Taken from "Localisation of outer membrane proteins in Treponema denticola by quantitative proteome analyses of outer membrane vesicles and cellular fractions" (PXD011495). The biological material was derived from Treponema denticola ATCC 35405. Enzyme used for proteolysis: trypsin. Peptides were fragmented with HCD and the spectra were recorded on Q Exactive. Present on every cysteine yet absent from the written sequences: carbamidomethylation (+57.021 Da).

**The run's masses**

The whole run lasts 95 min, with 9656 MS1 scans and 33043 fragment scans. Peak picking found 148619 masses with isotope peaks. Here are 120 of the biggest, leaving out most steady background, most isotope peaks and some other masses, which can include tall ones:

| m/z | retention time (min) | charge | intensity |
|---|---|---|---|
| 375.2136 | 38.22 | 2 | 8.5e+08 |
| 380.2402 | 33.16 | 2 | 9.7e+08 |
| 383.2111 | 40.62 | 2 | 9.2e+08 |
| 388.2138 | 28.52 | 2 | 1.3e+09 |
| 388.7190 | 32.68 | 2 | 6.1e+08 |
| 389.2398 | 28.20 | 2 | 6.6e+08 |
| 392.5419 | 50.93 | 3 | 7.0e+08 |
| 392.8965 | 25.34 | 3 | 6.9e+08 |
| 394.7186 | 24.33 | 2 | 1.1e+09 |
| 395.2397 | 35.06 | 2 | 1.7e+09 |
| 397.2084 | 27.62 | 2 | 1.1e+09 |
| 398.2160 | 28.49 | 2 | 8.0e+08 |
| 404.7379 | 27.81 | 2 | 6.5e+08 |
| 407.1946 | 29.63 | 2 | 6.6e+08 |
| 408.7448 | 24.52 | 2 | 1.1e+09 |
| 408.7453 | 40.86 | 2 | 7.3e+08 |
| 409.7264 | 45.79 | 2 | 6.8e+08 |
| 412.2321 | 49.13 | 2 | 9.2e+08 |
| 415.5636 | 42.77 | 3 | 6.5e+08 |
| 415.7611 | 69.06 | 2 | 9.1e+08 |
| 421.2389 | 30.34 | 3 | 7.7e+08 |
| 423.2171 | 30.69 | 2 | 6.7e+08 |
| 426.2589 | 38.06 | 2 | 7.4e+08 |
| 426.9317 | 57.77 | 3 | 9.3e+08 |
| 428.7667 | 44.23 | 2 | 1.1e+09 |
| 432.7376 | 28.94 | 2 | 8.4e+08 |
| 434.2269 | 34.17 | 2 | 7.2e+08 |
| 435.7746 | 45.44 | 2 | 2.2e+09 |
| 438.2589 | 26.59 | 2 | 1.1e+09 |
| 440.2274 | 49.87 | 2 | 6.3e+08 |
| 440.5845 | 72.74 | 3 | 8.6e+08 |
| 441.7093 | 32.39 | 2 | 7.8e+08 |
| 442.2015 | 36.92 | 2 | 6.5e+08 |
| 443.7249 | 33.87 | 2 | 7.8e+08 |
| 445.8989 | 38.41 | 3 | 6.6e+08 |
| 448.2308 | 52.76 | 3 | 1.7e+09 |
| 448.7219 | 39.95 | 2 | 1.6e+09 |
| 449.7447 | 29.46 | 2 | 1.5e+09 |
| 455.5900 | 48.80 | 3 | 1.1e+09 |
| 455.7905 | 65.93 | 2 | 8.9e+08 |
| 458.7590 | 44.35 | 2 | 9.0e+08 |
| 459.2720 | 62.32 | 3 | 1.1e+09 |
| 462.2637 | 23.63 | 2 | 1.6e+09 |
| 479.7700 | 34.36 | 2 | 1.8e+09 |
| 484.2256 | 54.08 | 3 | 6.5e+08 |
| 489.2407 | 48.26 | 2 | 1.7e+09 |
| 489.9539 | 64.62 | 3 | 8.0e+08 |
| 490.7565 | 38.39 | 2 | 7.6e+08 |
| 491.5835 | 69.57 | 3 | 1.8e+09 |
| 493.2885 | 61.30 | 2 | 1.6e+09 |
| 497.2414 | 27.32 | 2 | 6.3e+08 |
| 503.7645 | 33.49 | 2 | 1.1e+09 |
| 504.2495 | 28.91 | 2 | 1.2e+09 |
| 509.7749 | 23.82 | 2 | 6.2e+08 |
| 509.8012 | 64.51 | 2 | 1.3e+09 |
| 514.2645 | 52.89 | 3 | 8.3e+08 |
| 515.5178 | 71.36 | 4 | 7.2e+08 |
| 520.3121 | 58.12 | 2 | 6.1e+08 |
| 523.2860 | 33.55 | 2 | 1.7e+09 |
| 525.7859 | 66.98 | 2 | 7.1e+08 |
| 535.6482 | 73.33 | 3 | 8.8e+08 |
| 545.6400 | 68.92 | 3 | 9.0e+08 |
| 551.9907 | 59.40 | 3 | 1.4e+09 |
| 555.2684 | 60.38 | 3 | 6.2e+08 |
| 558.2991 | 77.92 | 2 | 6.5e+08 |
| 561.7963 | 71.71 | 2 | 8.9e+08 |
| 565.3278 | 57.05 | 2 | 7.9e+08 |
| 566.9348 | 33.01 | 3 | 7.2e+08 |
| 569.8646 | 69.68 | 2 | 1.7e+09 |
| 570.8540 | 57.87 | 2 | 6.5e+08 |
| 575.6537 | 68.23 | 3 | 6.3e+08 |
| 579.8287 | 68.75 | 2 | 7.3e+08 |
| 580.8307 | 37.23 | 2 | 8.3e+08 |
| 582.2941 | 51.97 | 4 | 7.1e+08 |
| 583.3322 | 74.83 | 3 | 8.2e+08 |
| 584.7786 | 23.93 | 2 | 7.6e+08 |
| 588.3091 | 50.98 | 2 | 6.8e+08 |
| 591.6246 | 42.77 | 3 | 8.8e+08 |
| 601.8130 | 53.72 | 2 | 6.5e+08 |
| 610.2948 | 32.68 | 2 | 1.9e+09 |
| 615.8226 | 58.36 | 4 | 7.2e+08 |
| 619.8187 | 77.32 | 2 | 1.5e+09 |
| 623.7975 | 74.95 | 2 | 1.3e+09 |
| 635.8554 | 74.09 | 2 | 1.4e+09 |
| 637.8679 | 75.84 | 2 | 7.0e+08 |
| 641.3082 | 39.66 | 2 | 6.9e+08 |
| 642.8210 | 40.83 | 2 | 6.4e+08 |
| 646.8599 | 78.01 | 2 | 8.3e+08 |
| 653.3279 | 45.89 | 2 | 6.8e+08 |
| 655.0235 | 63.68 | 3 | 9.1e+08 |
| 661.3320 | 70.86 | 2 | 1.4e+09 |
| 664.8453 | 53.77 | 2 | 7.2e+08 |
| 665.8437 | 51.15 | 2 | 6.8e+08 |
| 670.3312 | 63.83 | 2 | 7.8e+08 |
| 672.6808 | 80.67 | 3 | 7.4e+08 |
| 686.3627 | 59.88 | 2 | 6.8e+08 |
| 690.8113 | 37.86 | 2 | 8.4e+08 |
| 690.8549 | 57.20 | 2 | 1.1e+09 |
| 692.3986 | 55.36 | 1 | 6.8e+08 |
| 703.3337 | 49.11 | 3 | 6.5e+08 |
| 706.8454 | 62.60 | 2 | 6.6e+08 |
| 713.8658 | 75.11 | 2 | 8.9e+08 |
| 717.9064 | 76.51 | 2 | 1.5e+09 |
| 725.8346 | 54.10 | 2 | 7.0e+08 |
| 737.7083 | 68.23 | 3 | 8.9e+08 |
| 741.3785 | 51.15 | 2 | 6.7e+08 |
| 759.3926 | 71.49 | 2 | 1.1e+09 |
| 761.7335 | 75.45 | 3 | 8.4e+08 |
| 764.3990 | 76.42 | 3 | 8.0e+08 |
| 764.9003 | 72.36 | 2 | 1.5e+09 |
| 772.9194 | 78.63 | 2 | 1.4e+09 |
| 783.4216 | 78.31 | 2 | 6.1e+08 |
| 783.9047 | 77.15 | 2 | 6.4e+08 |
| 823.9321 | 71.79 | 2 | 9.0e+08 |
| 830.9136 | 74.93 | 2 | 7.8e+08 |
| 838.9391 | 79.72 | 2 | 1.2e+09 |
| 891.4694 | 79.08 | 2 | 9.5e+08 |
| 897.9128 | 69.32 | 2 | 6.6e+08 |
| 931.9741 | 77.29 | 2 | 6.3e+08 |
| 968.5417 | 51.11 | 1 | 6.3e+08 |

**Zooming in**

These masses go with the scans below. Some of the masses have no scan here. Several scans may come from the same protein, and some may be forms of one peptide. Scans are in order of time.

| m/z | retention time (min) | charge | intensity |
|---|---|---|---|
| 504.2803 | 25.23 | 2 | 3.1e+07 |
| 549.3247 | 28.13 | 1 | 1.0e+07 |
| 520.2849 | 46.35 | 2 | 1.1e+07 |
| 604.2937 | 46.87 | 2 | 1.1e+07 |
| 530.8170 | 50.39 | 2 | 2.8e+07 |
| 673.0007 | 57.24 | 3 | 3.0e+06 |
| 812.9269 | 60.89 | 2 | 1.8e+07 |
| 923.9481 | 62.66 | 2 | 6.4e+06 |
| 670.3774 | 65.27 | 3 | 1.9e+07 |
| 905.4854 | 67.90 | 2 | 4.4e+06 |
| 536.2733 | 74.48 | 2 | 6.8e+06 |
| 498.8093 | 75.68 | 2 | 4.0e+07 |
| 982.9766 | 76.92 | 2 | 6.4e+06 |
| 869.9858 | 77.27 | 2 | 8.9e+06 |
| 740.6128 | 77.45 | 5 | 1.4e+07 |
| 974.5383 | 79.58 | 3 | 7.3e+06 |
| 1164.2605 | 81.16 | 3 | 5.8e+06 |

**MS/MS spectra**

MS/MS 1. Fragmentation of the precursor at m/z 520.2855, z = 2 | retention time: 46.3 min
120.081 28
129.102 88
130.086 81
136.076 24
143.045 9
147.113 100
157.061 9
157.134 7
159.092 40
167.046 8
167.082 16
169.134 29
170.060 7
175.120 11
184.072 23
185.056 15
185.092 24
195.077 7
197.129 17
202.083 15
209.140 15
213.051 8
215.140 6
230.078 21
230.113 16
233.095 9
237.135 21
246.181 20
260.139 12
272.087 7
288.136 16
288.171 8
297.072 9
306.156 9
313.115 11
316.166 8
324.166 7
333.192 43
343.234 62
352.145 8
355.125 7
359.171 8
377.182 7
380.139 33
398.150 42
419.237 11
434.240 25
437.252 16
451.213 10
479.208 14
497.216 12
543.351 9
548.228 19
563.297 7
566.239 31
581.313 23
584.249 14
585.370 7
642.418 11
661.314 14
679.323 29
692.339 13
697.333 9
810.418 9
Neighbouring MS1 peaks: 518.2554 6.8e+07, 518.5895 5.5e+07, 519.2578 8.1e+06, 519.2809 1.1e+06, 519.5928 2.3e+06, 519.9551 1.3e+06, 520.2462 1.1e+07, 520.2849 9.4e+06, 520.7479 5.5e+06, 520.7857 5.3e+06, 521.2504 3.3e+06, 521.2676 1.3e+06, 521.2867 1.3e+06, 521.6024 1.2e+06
First choice: EMHVSIPVK (almost certain, 99%)
Source protein: Glutamate dehydrogenase (gdhA, Q73P03)
Fragment ions:
- 129.102: y1-H2O
- 130.086: y1-NH3
- 147.113: y1
- 233.095: a2
- 246.181: y2
- 306.156: int(HVS-H2O)
- 324.166: int(HVS)
- 343.234: y3
- 380.139: b3-H2O
- 398.150: b3
- 437.252: int(HVSI)
- 479.208: b4-H2O
- 497.216: b4
- 543.351: y5
- 566.239: b5-H2O
- 584.249: b5
- 642.418: y6
- 679.323: b6-H2O
- 697.333: b6

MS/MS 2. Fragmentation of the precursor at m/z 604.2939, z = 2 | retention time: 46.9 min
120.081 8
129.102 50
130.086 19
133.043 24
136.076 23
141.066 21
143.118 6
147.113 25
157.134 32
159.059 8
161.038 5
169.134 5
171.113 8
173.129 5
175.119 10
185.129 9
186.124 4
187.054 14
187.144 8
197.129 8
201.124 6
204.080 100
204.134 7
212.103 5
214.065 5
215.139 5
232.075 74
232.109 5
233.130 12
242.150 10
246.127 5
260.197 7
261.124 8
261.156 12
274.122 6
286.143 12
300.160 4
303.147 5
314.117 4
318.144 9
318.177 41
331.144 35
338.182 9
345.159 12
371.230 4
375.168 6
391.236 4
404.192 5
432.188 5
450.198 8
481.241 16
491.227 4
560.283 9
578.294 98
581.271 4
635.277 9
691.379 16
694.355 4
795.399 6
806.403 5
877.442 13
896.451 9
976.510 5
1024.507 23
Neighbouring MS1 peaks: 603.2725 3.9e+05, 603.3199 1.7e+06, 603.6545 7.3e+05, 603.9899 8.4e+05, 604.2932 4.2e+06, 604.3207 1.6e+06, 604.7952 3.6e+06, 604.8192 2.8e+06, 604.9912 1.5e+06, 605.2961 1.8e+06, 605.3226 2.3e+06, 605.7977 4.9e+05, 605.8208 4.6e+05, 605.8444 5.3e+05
First choice: CAVADIPYGGGK (almost certain, 99%)
Source protein: Glutamate dehydrogenase (gdhA, Q73P03)
Fragment ions:
- 129.102: y1-H2O
- 130.086: y1-NH3
- 133.043: a1
- 136.076: Y immonium
- 143.118: int(AV-CO)
- 147.113: y1
- 171.113: int(AV)
- 186.124: y2-H2O
- 204.080: a2
- 204.134: y2
- 214.065: b2-H2O
- 232.075: b2
- 233.130: int(PY-CO)
- 242.150: int(AVA)
- 261.124: int(PY)
- 261.156: y3
- 286.143: int(VAD)
- 303.147: a3
- 318.144: int(PYG)
- 318.177: y4
- 331.144: b3
- 375.168: int(PYGG)
- 432.188: int(PYGGG)
- 481.241: y5
- 578.294: y6
- 691.379: y7
- 806.403: y8
- 877.442: y9
- 976.510: y10

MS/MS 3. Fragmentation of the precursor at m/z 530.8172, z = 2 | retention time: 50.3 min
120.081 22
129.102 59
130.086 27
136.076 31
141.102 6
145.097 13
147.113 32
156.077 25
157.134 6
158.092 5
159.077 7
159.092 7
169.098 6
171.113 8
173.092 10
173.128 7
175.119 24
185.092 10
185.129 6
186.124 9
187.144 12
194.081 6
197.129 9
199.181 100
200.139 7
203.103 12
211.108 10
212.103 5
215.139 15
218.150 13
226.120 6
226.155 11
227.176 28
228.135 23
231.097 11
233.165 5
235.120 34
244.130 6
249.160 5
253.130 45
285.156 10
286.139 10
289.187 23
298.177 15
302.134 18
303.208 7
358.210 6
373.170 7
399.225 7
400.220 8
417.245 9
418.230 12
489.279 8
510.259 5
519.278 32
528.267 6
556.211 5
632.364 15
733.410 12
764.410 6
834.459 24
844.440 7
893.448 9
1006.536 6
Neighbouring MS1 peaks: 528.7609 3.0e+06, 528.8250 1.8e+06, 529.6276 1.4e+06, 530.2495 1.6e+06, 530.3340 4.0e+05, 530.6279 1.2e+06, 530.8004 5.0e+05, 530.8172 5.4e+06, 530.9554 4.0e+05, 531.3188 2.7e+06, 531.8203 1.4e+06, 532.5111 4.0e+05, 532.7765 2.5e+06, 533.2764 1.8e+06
First choice: LLTTITEAAK (almost certain, 99%)
Source protein: Glutamate dehydrogenase (gdhA, Q73P03)
Fragment ions:
- 129.102: y1-H2O
- 130.086: y1-NH3
- 147.113: y1
- 199.181: a2
- 200.139: y2-H2O
- 218.150: y2
- 227.176: b2
- 289.187: y3
- 302.134: int(TEA)
- 373.170: int(TEAA)
- 400.220: y4-H2O
- 418.230: y4
- 519.278: y5
- 632.364: y6
- 733.410: y7
- 834.459: y8

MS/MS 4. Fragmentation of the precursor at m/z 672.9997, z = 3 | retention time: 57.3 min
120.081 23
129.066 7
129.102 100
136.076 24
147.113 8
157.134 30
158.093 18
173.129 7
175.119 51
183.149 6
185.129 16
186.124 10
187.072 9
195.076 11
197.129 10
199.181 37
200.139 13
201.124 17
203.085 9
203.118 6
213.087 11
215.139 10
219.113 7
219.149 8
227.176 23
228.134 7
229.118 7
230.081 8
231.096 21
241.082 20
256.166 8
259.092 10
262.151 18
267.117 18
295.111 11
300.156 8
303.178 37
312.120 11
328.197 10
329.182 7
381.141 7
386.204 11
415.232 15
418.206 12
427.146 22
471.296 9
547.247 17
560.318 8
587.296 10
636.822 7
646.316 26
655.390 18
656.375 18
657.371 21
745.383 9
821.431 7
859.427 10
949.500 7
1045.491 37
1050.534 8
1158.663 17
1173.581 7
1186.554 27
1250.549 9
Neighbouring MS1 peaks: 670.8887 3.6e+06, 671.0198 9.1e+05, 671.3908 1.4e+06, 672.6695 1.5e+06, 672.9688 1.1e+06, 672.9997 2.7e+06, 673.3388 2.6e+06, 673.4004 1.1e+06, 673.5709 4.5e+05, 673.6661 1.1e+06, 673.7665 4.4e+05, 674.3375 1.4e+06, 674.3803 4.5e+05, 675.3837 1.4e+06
First choice: EEADILTAKGENVVEDAGR as its M+1 isotope (almost certain, 99%)
Source protein: Carbamate kinase (arcC, Q73JT3)
Fragment ions:
- 158.093: y1-NH3
- 175.119: y1
- 231.096: a2
- 241.082: b2-H2O
- 259.092: b2
- 300.156: int(ADI)
- 303.178: y3
- 312.120: b3-H2O
- 386.204: int(AKGE)
- 418.206: y4
- 427.146: b4-H2O
- 547.247: y5
- 587.296: y11++
- 646.316: y6
- 745.383: y7
- 859.427: y8
- 1045.491: y10
- 1173.581: y11

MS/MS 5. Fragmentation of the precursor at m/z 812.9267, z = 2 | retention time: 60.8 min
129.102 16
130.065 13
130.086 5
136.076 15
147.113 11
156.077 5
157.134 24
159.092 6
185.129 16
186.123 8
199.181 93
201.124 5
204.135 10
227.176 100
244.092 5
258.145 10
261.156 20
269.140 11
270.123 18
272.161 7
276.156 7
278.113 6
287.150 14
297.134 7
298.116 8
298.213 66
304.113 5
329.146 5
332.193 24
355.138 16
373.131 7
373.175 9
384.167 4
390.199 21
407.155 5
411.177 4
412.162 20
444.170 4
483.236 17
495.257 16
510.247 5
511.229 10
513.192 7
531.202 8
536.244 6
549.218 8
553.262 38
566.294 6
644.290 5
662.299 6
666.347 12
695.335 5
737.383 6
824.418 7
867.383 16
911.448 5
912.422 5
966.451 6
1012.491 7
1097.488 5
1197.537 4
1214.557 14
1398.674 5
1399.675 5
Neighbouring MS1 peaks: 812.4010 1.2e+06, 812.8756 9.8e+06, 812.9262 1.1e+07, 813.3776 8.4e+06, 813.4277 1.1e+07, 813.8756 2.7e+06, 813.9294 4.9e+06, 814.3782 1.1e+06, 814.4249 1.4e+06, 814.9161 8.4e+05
First choice: IIAISDTSSAIYNEK (almost certain, 99%)
Source protein: Glutamate dehydrogenase (gdhA, Q73P03)
Fragment ions:
- 129.102: y1-H2O
- 130.086: y1-NH3
- 136.076: Y immonium
- 147.113: y1
- 157.134: int(IA-CO)
- 185.129: int(IA)
- 199.181: a2
- 201.124: int(IS)
- 227.176: b2
- 244.092: int(NE)
- 258.145: y2-H2O
- 272.161: int(AIS)
- 276.156: y2
- 278.113: int(YN)
- 298.213: b3
- 304.113: int(SDT)
- 373.175: y3-NH3
- 390.199: y3
- 407.155: int(YNE)
- 553.262: y4
- 666.347: y5
- 737.383: y6
- 824.418: y7
- 911.448: y8
- 1012.491: y9
- 1197.537: y11-NH3
- 1214.557: y11
- 1398.674: y13
- 1399.675: y13 isotope
Looks chimeric with: QWGGVMVGDEAYAGGK [z=2] - y2 204.135, y3 261.156, y4 332.193, y5 495.257, y6 566.294, y7 695.335, y9 867.383, y10 966.451, y11 1097.488

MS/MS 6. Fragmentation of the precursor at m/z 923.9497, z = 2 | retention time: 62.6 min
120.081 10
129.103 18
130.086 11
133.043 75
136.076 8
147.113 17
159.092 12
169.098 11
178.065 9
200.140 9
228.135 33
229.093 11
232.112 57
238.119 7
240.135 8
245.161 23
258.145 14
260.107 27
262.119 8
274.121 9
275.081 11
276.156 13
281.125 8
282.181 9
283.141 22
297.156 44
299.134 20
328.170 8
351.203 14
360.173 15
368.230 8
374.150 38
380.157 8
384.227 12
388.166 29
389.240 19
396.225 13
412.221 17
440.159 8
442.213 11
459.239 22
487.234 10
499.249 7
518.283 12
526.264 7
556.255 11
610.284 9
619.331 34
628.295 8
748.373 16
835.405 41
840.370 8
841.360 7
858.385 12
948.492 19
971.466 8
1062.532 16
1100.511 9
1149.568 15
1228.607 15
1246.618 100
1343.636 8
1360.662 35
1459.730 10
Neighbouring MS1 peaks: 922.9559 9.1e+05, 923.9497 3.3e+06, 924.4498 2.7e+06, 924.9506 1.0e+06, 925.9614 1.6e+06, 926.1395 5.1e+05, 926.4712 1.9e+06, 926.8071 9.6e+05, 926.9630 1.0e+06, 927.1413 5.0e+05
First choice: GGICVNPSNLSETELEK (almost certain, 99%)
Source protein: Glutamate dehydrogenase (gdhA, Q73P03)
Fragment ions:
- 129.103: y1-H2O
- 130.086: y1-NH3
- 133.043: C(cam) immonium
- 147.113: y1
- 200.140: a3
- 228.135: b3
- 232.112: int(CV-CO)
- 258.145: y2-H2O
- 260.107: int(CV)
- 274.121: int(IC)
- 276.156: y2
- 281.125: int(NPS-H2O)
- 299.134: int(NPS)
- 360.173: a4
- 374.150: int(CVN)
- 388.166: b4
- 389.240: y3
- 412.221: int(PSNL)
- 459.239: a5
- 487.234: b5
- 499.249: int(PSNLS)
- 518.283: y4
- 619.331: y5
- 628.295: int(PSNLSE)
- 748.373: y6
- 835.405: y7
- 948.492: y8
- 1062.532: y9
- 1149.568: y10
- 1228.607: y11-H2O
- 1246.618: y11
- 1343.636: y12-NH3
- 1360.662: y12
- 1459.730: y13

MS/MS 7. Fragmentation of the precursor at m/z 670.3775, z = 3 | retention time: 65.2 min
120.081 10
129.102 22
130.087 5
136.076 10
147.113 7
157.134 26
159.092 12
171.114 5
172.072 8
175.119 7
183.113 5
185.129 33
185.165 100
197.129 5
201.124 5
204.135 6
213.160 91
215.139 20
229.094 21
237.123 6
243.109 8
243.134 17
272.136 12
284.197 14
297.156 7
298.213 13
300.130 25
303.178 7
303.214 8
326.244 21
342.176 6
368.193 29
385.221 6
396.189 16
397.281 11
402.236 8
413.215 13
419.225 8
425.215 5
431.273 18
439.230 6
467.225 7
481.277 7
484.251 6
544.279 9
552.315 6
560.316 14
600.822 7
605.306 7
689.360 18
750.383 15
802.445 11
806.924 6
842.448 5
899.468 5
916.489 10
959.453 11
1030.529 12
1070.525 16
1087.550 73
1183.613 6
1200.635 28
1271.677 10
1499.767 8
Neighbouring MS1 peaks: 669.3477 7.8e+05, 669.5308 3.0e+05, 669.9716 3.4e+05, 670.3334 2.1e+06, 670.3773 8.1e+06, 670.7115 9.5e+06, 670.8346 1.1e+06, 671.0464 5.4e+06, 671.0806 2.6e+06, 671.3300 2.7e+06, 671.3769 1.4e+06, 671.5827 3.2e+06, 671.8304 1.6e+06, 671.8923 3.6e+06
First choice: IVIALGGNALGNNLEEQRK (almost certain, 99%)
Source protein: Carbamate kinase (arcC, Q73JT3)
Fragment ions:
- 129.102: y1-H2O
- 130.087: y1-NH3
- 147.113: y1
- 157.134: int(IA-CO)
- 171.114: int(LG)
- 172.072: int(GN)
- 185.129: int(IA)
- 185.165: a2
- 213.160: b2
- 215.139: int(LE-CO)
- 229.094: int(NN)
- 243.109: int(GNA)
- 243.134: int(LE)
- 284.197: int(VIA)
- 298.213: int(IAL)
- 300.130: int(GGNA)
- 303.214: y2
- 326.244: b3
- 342.176: int(NNL)
- 397.281: b4
- 431.273: y3
- 544.279: y9++
- 560.316: y4
- 600.822: y10++
- 689.360: y5
- 750.383: y14++
- 802.445: y6
- 806.924: y15++
- 842.448: y16++
- 899.468: y7-NH3
- 916.489: y7
- 1030.529: y8
- 1070.525: y9-NH3
- 1087.550: y9
- 1183.613: y10-NH3
- 1200.635: y10
- 1271.677: y11
- 1499.767: y14

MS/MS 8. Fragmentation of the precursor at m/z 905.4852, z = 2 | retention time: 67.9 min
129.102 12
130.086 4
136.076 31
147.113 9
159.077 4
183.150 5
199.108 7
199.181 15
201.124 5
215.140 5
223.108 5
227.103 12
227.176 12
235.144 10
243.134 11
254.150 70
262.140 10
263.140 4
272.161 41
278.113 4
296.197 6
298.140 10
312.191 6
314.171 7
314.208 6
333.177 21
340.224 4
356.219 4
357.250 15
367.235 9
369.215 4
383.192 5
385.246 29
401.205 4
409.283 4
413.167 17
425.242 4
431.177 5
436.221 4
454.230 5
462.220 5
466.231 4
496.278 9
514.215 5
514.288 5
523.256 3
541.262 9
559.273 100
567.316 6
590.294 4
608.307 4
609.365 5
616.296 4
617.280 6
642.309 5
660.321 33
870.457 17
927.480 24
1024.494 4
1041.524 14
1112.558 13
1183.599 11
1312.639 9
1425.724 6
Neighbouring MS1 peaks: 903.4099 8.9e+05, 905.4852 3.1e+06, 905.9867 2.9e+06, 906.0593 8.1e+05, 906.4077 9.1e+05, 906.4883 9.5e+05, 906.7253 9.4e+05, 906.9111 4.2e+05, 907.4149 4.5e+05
First choice: ASIIIEAANGPITPEADK (almost certain, 99%)
Source protein: Glutamate dehydrogenase (gdhA, Q73P03)
Fragment ions:
- 129.102: y1-H2O
- 130.086: y1-NH3
- 147.113: y1
- 159.077: b2
- 199.108: int(TP)
- 199.181: int(II-CO)
- 201.124: int(SI)
- 215.140: int(IT)
- 227.103: int(PE)
- 227.176: int(II)
- 243.134: int(IE)
- 254.150: b3-H2O
- 262.140: y2
- 272.161: b3
- 296.197: int(SII-H2O)
- 298.140: int(PEA)
- 312.191: int(PIT)
- 314.171: int(IEA)
- 314.208: int(SII)
- 333.177: y3
- 356.219: int(IIE)
- 357.250: a4
- 367.235: b4-H2O
- 369.215: int(GPIT)
- 385.246: b4
- 413.167: int(PEAD)
- 462.220: y4
- 541.262: y5-H2O
- 559.273: y5
- 609.365: b6-H2O
- 642.309: y6-H2O
- 660.321: y6
- 870.457: y8
- 927.480: y9
- 1024.494: y10-NH3
- 1041.524: y10
- 1112.558: y11
- 1183.599: y12
- 1312.639: y13
- 1425.724: y14

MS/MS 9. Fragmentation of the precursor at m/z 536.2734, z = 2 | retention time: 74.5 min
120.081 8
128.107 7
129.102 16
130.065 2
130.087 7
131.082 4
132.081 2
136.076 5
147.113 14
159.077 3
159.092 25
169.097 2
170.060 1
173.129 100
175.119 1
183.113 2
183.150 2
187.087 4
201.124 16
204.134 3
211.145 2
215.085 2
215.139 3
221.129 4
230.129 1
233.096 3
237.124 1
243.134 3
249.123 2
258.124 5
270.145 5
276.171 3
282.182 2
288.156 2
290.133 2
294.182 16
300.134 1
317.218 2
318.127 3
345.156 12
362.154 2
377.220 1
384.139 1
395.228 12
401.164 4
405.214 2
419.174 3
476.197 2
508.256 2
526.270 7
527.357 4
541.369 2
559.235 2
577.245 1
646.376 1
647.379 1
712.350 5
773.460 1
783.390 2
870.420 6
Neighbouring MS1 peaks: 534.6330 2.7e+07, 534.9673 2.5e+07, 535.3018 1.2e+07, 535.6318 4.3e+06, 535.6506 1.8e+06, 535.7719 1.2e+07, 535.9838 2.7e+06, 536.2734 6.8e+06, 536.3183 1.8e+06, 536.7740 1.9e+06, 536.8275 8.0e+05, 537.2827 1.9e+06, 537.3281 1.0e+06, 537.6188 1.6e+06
First choice: SLSAWMTFK as its M+1 isotope (almost certain, 99%)
Source protein: Glutamate dehydrogenase (gdhA, Q73P03)
Fragment ions:
- 120.081: F immonium
- 129.102: y1-H2O
- 130.087: y1-NH3
- 131.082: int(SA-CO)
- 147.113: y1
- 159.077: int(SA)
- 159.092: W immonium
- 173.129: a2
- 183.113: b2-H2O
- 201.124: b2
- 215.085: int(MT-H2O)
- 221.129: int(TF-CO)
- 230.129: int(AW-CO)
- 233.096: int(MT)
- 249.123: int(TF)
- 258.124: int(AW)
- 270.145: b3-H2O
- 276.171: y2-H2O
- 288.156: b3
- 290.133: int(WM-CO)
- 294.182: y2
- 318.127: int(WM)
- 345.156: int(SAW)
- 377.220: y3-H2O
- 395.228: y3
- 401.164: int(WMT-H2O)
- 419.174: int(WMT)
- 476.197: int(SAWM)
- 508.256: y4-H2O
- 526.270: y4
- 712.350: y5
- 783.390: y6
- 870.420: y7

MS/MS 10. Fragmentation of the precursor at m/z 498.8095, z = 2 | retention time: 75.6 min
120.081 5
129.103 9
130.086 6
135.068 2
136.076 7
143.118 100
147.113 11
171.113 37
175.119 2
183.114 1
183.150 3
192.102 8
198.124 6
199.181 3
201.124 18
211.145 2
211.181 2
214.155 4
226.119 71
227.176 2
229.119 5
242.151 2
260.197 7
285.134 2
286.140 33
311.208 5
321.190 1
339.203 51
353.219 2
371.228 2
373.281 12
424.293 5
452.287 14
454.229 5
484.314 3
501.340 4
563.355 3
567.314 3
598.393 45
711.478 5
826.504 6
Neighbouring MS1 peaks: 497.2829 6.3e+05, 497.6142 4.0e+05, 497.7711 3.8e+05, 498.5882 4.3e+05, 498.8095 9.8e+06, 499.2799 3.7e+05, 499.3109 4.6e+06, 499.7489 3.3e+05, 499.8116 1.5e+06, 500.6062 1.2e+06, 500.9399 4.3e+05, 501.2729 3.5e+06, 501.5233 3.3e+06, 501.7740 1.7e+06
First choice: GLDIPQILK (almost certain, 99%)
Source protein: Glutamate dehydrogenase (gdhA, Q73P03)
Fragment ions:
- 129.103: y1-H2O
- 130.086: y1-NH3
- 143.118: a2
- 147.113: y1
- 171.113: b2
- 183.150: int(IP-CO)
- 198.124: int(PQ-CO)
- 199.181: int(IL-CO)
- 201.124: int(LD-CO)
- 211.145: int(IP)
- 214.155: int(QI-CO)
- 226.119: int(PQ)
- 227.176: int(IL)
- 229.119: int(LD)
- 242.151: int(QI)
- 260.197: y2
- 286.140: b3
- 339.203: int(IPQ)
- 373.281: y3
- 452.287: int(IPQI)
- 454.229: int(DIPQ)
- 484.314: y4-NH3
- 501.340: y4
- 598.393: y5
- 711.478: y6
- 826.504: y7

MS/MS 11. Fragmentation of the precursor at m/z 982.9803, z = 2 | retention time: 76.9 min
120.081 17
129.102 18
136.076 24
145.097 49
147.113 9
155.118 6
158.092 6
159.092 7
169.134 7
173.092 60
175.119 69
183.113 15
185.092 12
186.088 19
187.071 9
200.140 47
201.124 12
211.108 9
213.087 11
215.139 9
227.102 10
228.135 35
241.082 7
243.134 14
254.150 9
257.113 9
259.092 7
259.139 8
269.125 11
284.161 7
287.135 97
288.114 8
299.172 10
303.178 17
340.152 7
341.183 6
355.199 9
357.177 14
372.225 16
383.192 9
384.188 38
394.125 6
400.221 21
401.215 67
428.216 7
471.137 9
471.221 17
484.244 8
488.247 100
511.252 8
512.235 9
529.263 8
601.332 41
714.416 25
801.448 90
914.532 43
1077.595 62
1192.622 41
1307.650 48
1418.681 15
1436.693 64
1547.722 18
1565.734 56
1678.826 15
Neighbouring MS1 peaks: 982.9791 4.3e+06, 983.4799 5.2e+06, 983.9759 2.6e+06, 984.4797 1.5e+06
First choice: TANLEEDDYISLLSPER (almost certain, 99%)
Source protein: Glutamate dehydrogenase (gdhA, Q73P03)
Fragment ions:
- 136.076: Y immonium
- 145.097: a2
- 158.092: y1-NH3
- 173.092: b2
- 175.119: y1
- 183.113: int(IS-H2O)
- 185.092: int(SP)
- 186.088: int(AN)
- 200.140: int(NL-CO)
- 201.124: int(IS)
- 215.139: int(LE-CO)
- 227.102: int(PE)
- 228.135: int(NL)
- 241.082: int(EE-H2O)
- 243.134: int(LE)
- 259.092: int(EE)
- 259.139: a3
- 269.125: b3-H2O
- 287.135: b3
- 299.172: int(ANL)
- 357.177: int(NLE)
- 372.225: a4
- 383.192: b4-NH3
- 384.188: y3-NH3
- 394.125: int(DDY)
- 400.221: b4
- 401.215: y3
- 428.216: int(ANLE)
- 471.221: y4-NH3
- 488.247: y4
- 511.252: b5-H2O
- 512.235: b5-NH3
- 529.263: b5
- 601.332: y5
- 714.416: y6
- 801.448: y7
- 914.532: y8
- 1077.595: y9
- 1192.622: y10
- 1307.650: y11
- 1418.681: y12-H2O
- 1436.693: y12
- 1547.722: b14-NH3
- 1565.734: y13
- 1678.826: y14

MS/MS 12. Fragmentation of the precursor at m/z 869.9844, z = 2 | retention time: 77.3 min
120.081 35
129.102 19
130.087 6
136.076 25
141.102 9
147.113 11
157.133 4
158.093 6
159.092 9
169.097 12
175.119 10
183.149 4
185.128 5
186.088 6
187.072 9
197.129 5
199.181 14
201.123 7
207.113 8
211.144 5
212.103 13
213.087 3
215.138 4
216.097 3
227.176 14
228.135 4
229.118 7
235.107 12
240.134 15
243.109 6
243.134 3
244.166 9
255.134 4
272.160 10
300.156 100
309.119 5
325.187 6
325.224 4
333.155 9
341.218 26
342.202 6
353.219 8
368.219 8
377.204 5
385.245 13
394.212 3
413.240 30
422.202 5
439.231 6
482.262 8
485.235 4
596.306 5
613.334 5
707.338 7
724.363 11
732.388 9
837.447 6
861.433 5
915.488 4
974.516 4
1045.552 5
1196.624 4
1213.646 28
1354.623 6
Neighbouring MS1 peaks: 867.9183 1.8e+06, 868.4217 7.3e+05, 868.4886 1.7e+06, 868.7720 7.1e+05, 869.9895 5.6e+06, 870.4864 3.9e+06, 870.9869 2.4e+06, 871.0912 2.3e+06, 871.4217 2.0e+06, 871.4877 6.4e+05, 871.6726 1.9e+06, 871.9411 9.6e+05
First choice: ADILIPAALENQITEK (almost certain, 99%)
Source protein: Glutamate dehydrogenase (gdhA, Q73P03)
Fragment ions:
- 129.102: y1-H2O
- 130.087: y1-NH3
- 147.113: y1
- 187.072: b2
- 240.134: int(PAA)
- 272.160: a3
- 300.156: b3
- 342.202: int(DIL)
- 353.219: int(IPAA)
- 377.204: y3
- 385.245: a4
- 413.240: b4
- 482.262: int(PAALE)
- 485.235: int(LENQ)
- 596.306: int(PAALEN)
- 732.388: y6
- 861.433: y7
- 974.516: y8
- 1045.552: y9
- 1196.624: y11-NH3
- 1213.646: y11

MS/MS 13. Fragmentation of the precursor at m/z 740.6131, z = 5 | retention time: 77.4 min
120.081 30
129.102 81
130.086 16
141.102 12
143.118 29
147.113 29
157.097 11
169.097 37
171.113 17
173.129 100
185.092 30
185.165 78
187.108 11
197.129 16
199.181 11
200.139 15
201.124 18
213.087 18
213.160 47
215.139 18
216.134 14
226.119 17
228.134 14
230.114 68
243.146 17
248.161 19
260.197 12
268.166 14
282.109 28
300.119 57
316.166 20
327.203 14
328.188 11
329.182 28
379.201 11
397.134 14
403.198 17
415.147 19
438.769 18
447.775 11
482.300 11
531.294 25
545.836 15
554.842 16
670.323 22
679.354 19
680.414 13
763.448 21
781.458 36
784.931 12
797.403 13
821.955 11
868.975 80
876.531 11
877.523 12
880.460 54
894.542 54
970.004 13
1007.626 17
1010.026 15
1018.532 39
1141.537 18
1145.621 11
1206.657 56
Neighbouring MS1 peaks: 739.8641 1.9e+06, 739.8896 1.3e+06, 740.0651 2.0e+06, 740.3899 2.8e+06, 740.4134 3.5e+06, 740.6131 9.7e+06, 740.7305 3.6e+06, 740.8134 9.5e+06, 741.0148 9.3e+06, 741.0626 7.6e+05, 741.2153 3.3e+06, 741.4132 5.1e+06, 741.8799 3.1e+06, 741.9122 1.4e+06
First choice: GINKPVATLITQVLVDPSDPAFSKPTKPIGSFMTK as its M+1 isotope (highly likely, 90%)
Source protein: Carbamate kinase (arcC, Q73JT3)
Fragment ions:
- 120.081: F immonium
- 129.102: y1-H2O
- 130.086: y1-NH3
- 141.102: int(PA-CO)
- 143.118: a2
- 147.113: y1
- 157.097: int(PS-CO)
- 169.097: int(PA)
- 171.113: b2
- 185.092: int(PS)
- 185.165: int(VL-CO)
- 197.129: int(PV)
- 200.139: int(IN-CO)
- 213.087: int(DP)
- 213.160: int(VL)
- 215.139: int(TL)
- 216.134: int(SK)
- 228.134: int(IN)
- 230.114: int(TQ)
- 243.146: int(NK)
- 248.161: y2
- 268.166: int(PVA)
- 282.109: int(DPS-H2O)
- 300.119: int(DPS)
- 316.166: int(PAF)
- 327.203: int(KPT)
- 328.188: int(LVD)
- 329.182: int(TQV)
- 379.201: y3
- 403.198: int(PAFS)
- 415.147: int(DPSD)
- 438.769: b9-H2O++
- 447.775: b9++
- 482.300: int(PVATL)
- 531.294: int(PAFSK)
- 545.836: b11-H2O++
- 554.842: b11++
- 670.323: y6
- 679.354: y19+++
- 680.414: b7
- 763.448: b8-H2O
- 781.458: b8
- 784.931: y14++
- 868.975: y16++
- 876.531: b9-H2O
- 877.523: b9-NH3
- 880.460: y8
- 894.542: b9
- 970.004: y18++
- 1007.626: b10
- 1010.026: y19-NH3++
- 1018.532: y19++
- 1206.657: y11

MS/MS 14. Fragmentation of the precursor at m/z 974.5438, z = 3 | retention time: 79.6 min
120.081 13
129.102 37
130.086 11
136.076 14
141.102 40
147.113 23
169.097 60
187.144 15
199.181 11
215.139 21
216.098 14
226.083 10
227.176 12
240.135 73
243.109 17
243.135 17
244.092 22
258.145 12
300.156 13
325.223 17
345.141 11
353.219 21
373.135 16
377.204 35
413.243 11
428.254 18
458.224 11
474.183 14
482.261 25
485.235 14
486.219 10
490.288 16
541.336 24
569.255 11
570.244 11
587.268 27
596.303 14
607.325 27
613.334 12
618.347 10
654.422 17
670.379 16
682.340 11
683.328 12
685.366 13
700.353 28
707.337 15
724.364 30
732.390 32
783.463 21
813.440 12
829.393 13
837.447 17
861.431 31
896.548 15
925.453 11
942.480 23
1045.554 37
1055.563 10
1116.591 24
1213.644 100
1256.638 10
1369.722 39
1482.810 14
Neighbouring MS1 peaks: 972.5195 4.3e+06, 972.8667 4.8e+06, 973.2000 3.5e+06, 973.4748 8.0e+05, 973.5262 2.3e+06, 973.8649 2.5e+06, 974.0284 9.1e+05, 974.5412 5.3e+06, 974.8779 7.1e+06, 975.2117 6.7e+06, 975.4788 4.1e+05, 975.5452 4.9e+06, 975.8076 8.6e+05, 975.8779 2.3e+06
Compared with scan 12, this peptide measures about 1182.66 Da heavier. Recurring here: scan 12's y1, y3, y6, y7, y9 and y11. Moved by the same mass: scan 12's b2 to 1369.722 (b12 here), b3 to 1482.810 (b13 here).
First choice: ITNEELLELKADILIPAALENQITEK (almost certain, 99%)
Source protein: Glutamate dehydrogenase (gdhA, Q73P03)
Fragment ions:
- 129.102: y1-H2O
- 130.086: y1-NH3
- 141.102: int(PA-CO)
- 147.113: y1
- 169.097: int(PA)
- 187.144: a2
- 199.181: int(LL-CO)
- 215.139: b2
- 216.098: int(TN)
- 226.083: int(NE-H2O)
- 227.176: int(LL)
- 240.135: int(PAA)
- 243.109: int(NQ)
- 243.135: int(EL)
- 244.092: int(NE)
- 258.145: y2-H2O
- 300.156: int(ADI)
- 345.141: int(TNE)
- 353.219: int(IPAA)
- 373.135: int(NEE)
- 377.204: y3
- 413.243: int(ADIL)
- 428.254: int(LKAD)
- 458.224: b4
- 474.183: int(TNEE)
- 482.261: int(PAALE)
- 485.235: int(LENQ)
- 486.219: int(NEEL)
- 490.288: y4
- 569.255: b5-H2O
- 570.244: b5-NH3
- 587.268: b5
- 596.303: int(PAALEN)
- 607.325: y11++
- 618.347: y5
- 682.340: b6-H2O
- 683.328: b6-NH3
- 685.366: b12++
- 700.353: b6
- 732.390: y6
- 813.440: b7
- 861.431: y7
- 925.453: b8-NH3
- 942.480: b8
- 1045.554: y9
- 1055.563: b9
- 1116.591: y10
- 1213.644: y11
- 1369.722: b12
- 1482.810: b13

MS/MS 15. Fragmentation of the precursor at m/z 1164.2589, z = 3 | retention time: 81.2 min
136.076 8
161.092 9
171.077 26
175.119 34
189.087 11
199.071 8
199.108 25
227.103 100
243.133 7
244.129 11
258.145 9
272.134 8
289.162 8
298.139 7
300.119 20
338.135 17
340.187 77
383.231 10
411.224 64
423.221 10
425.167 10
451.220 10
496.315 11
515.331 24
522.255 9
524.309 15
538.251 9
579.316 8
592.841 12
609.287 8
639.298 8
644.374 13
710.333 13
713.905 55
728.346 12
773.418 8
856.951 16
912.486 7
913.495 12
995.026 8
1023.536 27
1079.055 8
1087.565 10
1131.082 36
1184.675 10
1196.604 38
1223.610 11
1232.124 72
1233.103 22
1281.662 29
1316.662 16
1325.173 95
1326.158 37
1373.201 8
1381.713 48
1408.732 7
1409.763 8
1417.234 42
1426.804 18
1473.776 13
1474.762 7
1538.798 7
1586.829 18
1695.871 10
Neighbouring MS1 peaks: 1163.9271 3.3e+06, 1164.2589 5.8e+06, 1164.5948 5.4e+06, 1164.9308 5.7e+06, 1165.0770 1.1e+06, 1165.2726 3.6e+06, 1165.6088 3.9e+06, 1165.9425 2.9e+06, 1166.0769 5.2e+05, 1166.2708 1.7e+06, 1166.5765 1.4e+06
First choice: TSEPELAISVAMSQGYIGNDLEAALREELLNR as its M+1 isotope (almost certain, 99%)
Source protein: Carbamate kinase (arcC, Q73JT3)
Fragment ions:
- 136.076: Y immonium
- 161.092: a2
- 171.077: b2-H2O
- 175.119: y1
- 189.087: b2
- 199.108: int(EP-CO)
- 227.103: int(EP)
- 243.133: int(EL)
- 258.145: int(SVA)
- 272.134: y2-NH3
- 289.162: y2
- 300.119: b3-H2O
- 340.187: int(PEL)
- 411.224: int(PELA)
- 515.331: y4
- 524.309: int(PELAI)
- 592.841: y10++
- 639.298: b6-H2O
- 644.374: y5
- 710.333: b7-H2O
- 713.905: y12++
- 728.346: b7
- 773.418: y6
- 856.951: y15++
- 912.486: y7-NH3
- 913.495: y16++
- 995.026: y17++
- 1023.536: y18++
- 1079.055: y19-NH3++
- 1087.565: y19++
- 1131.082: y20++
- 1184.675: y10
- 1196.604: y21++
- 1223.610: y22-NH3++
- 1232.124: y22++
- 1281.662: y23++
- 1325.173: y24++
- 1373.201: y25-NH3++
- 1381.713: y25++
- 1417.234: y26++
- 1426.804: y12
- 1473.776: y27++
- 1586.829: y29++
- 1695.871: y15-NH3

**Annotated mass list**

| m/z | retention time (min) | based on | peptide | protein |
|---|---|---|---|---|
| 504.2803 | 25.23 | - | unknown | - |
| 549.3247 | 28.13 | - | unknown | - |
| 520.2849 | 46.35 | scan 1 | EMHVSIPVK | gdhA |
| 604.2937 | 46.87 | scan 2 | CAVADIPYGGGK | gdhA |
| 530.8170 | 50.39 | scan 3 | LLTTITEAAK | gdhA |
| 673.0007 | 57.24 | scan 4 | EEADILTAKGENVVEDAGR as its M+1 isotope | arcC |
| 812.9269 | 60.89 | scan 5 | IIAISDTSSAIYNEK | gdhA |
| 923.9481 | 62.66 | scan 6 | GGICVNPSNLSETELEK | gdhA |
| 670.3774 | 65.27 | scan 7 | IVIALGGNALGNNLEEQRK | arcC |
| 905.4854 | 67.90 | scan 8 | ASIIIEAANGPITPEADK | gdhA |
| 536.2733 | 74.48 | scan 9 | SLSAWMTFK as its M+1 isotope | gdhA |
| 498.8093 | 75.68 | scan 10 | GLDIPQILK | gdhA |
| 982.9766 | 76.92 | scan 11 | TANLEEDDYISLLSPER | gdhA |
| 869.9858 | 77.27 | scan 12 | ADILIPAALENQITEK | gdhA |
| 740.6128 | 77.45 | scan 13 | GINKPVATLITQVLVDPSDPAFSKPTKPIGSFMTK as its M+1 isotope | arcC |
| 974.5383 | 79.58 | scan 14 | ITNEELLELKADILIPAALENQITEK | gdhA |
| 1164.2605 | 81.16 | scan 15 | TSEPELAISVAMSQGYIGNDLEAALREELLNR as its M+1 isotope | arcC |

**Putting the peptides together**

- Scans 1, 2, 3, 5, 6, 8, 9, 10, 11, 12 and 14: 11 peptides of Glutamate dehydrogenase (gdhA, Q73P03). These scans cover residues 8-43, 83-120, 234-257, 275-300 and 307-324 of its 413 residues.
- Scans 4, 7, 13 and 15: 4 peptides of Carbamate kinase (arcC, Q73JT3). These scans cover residues 5-23 and 69-154 of its 309 residues.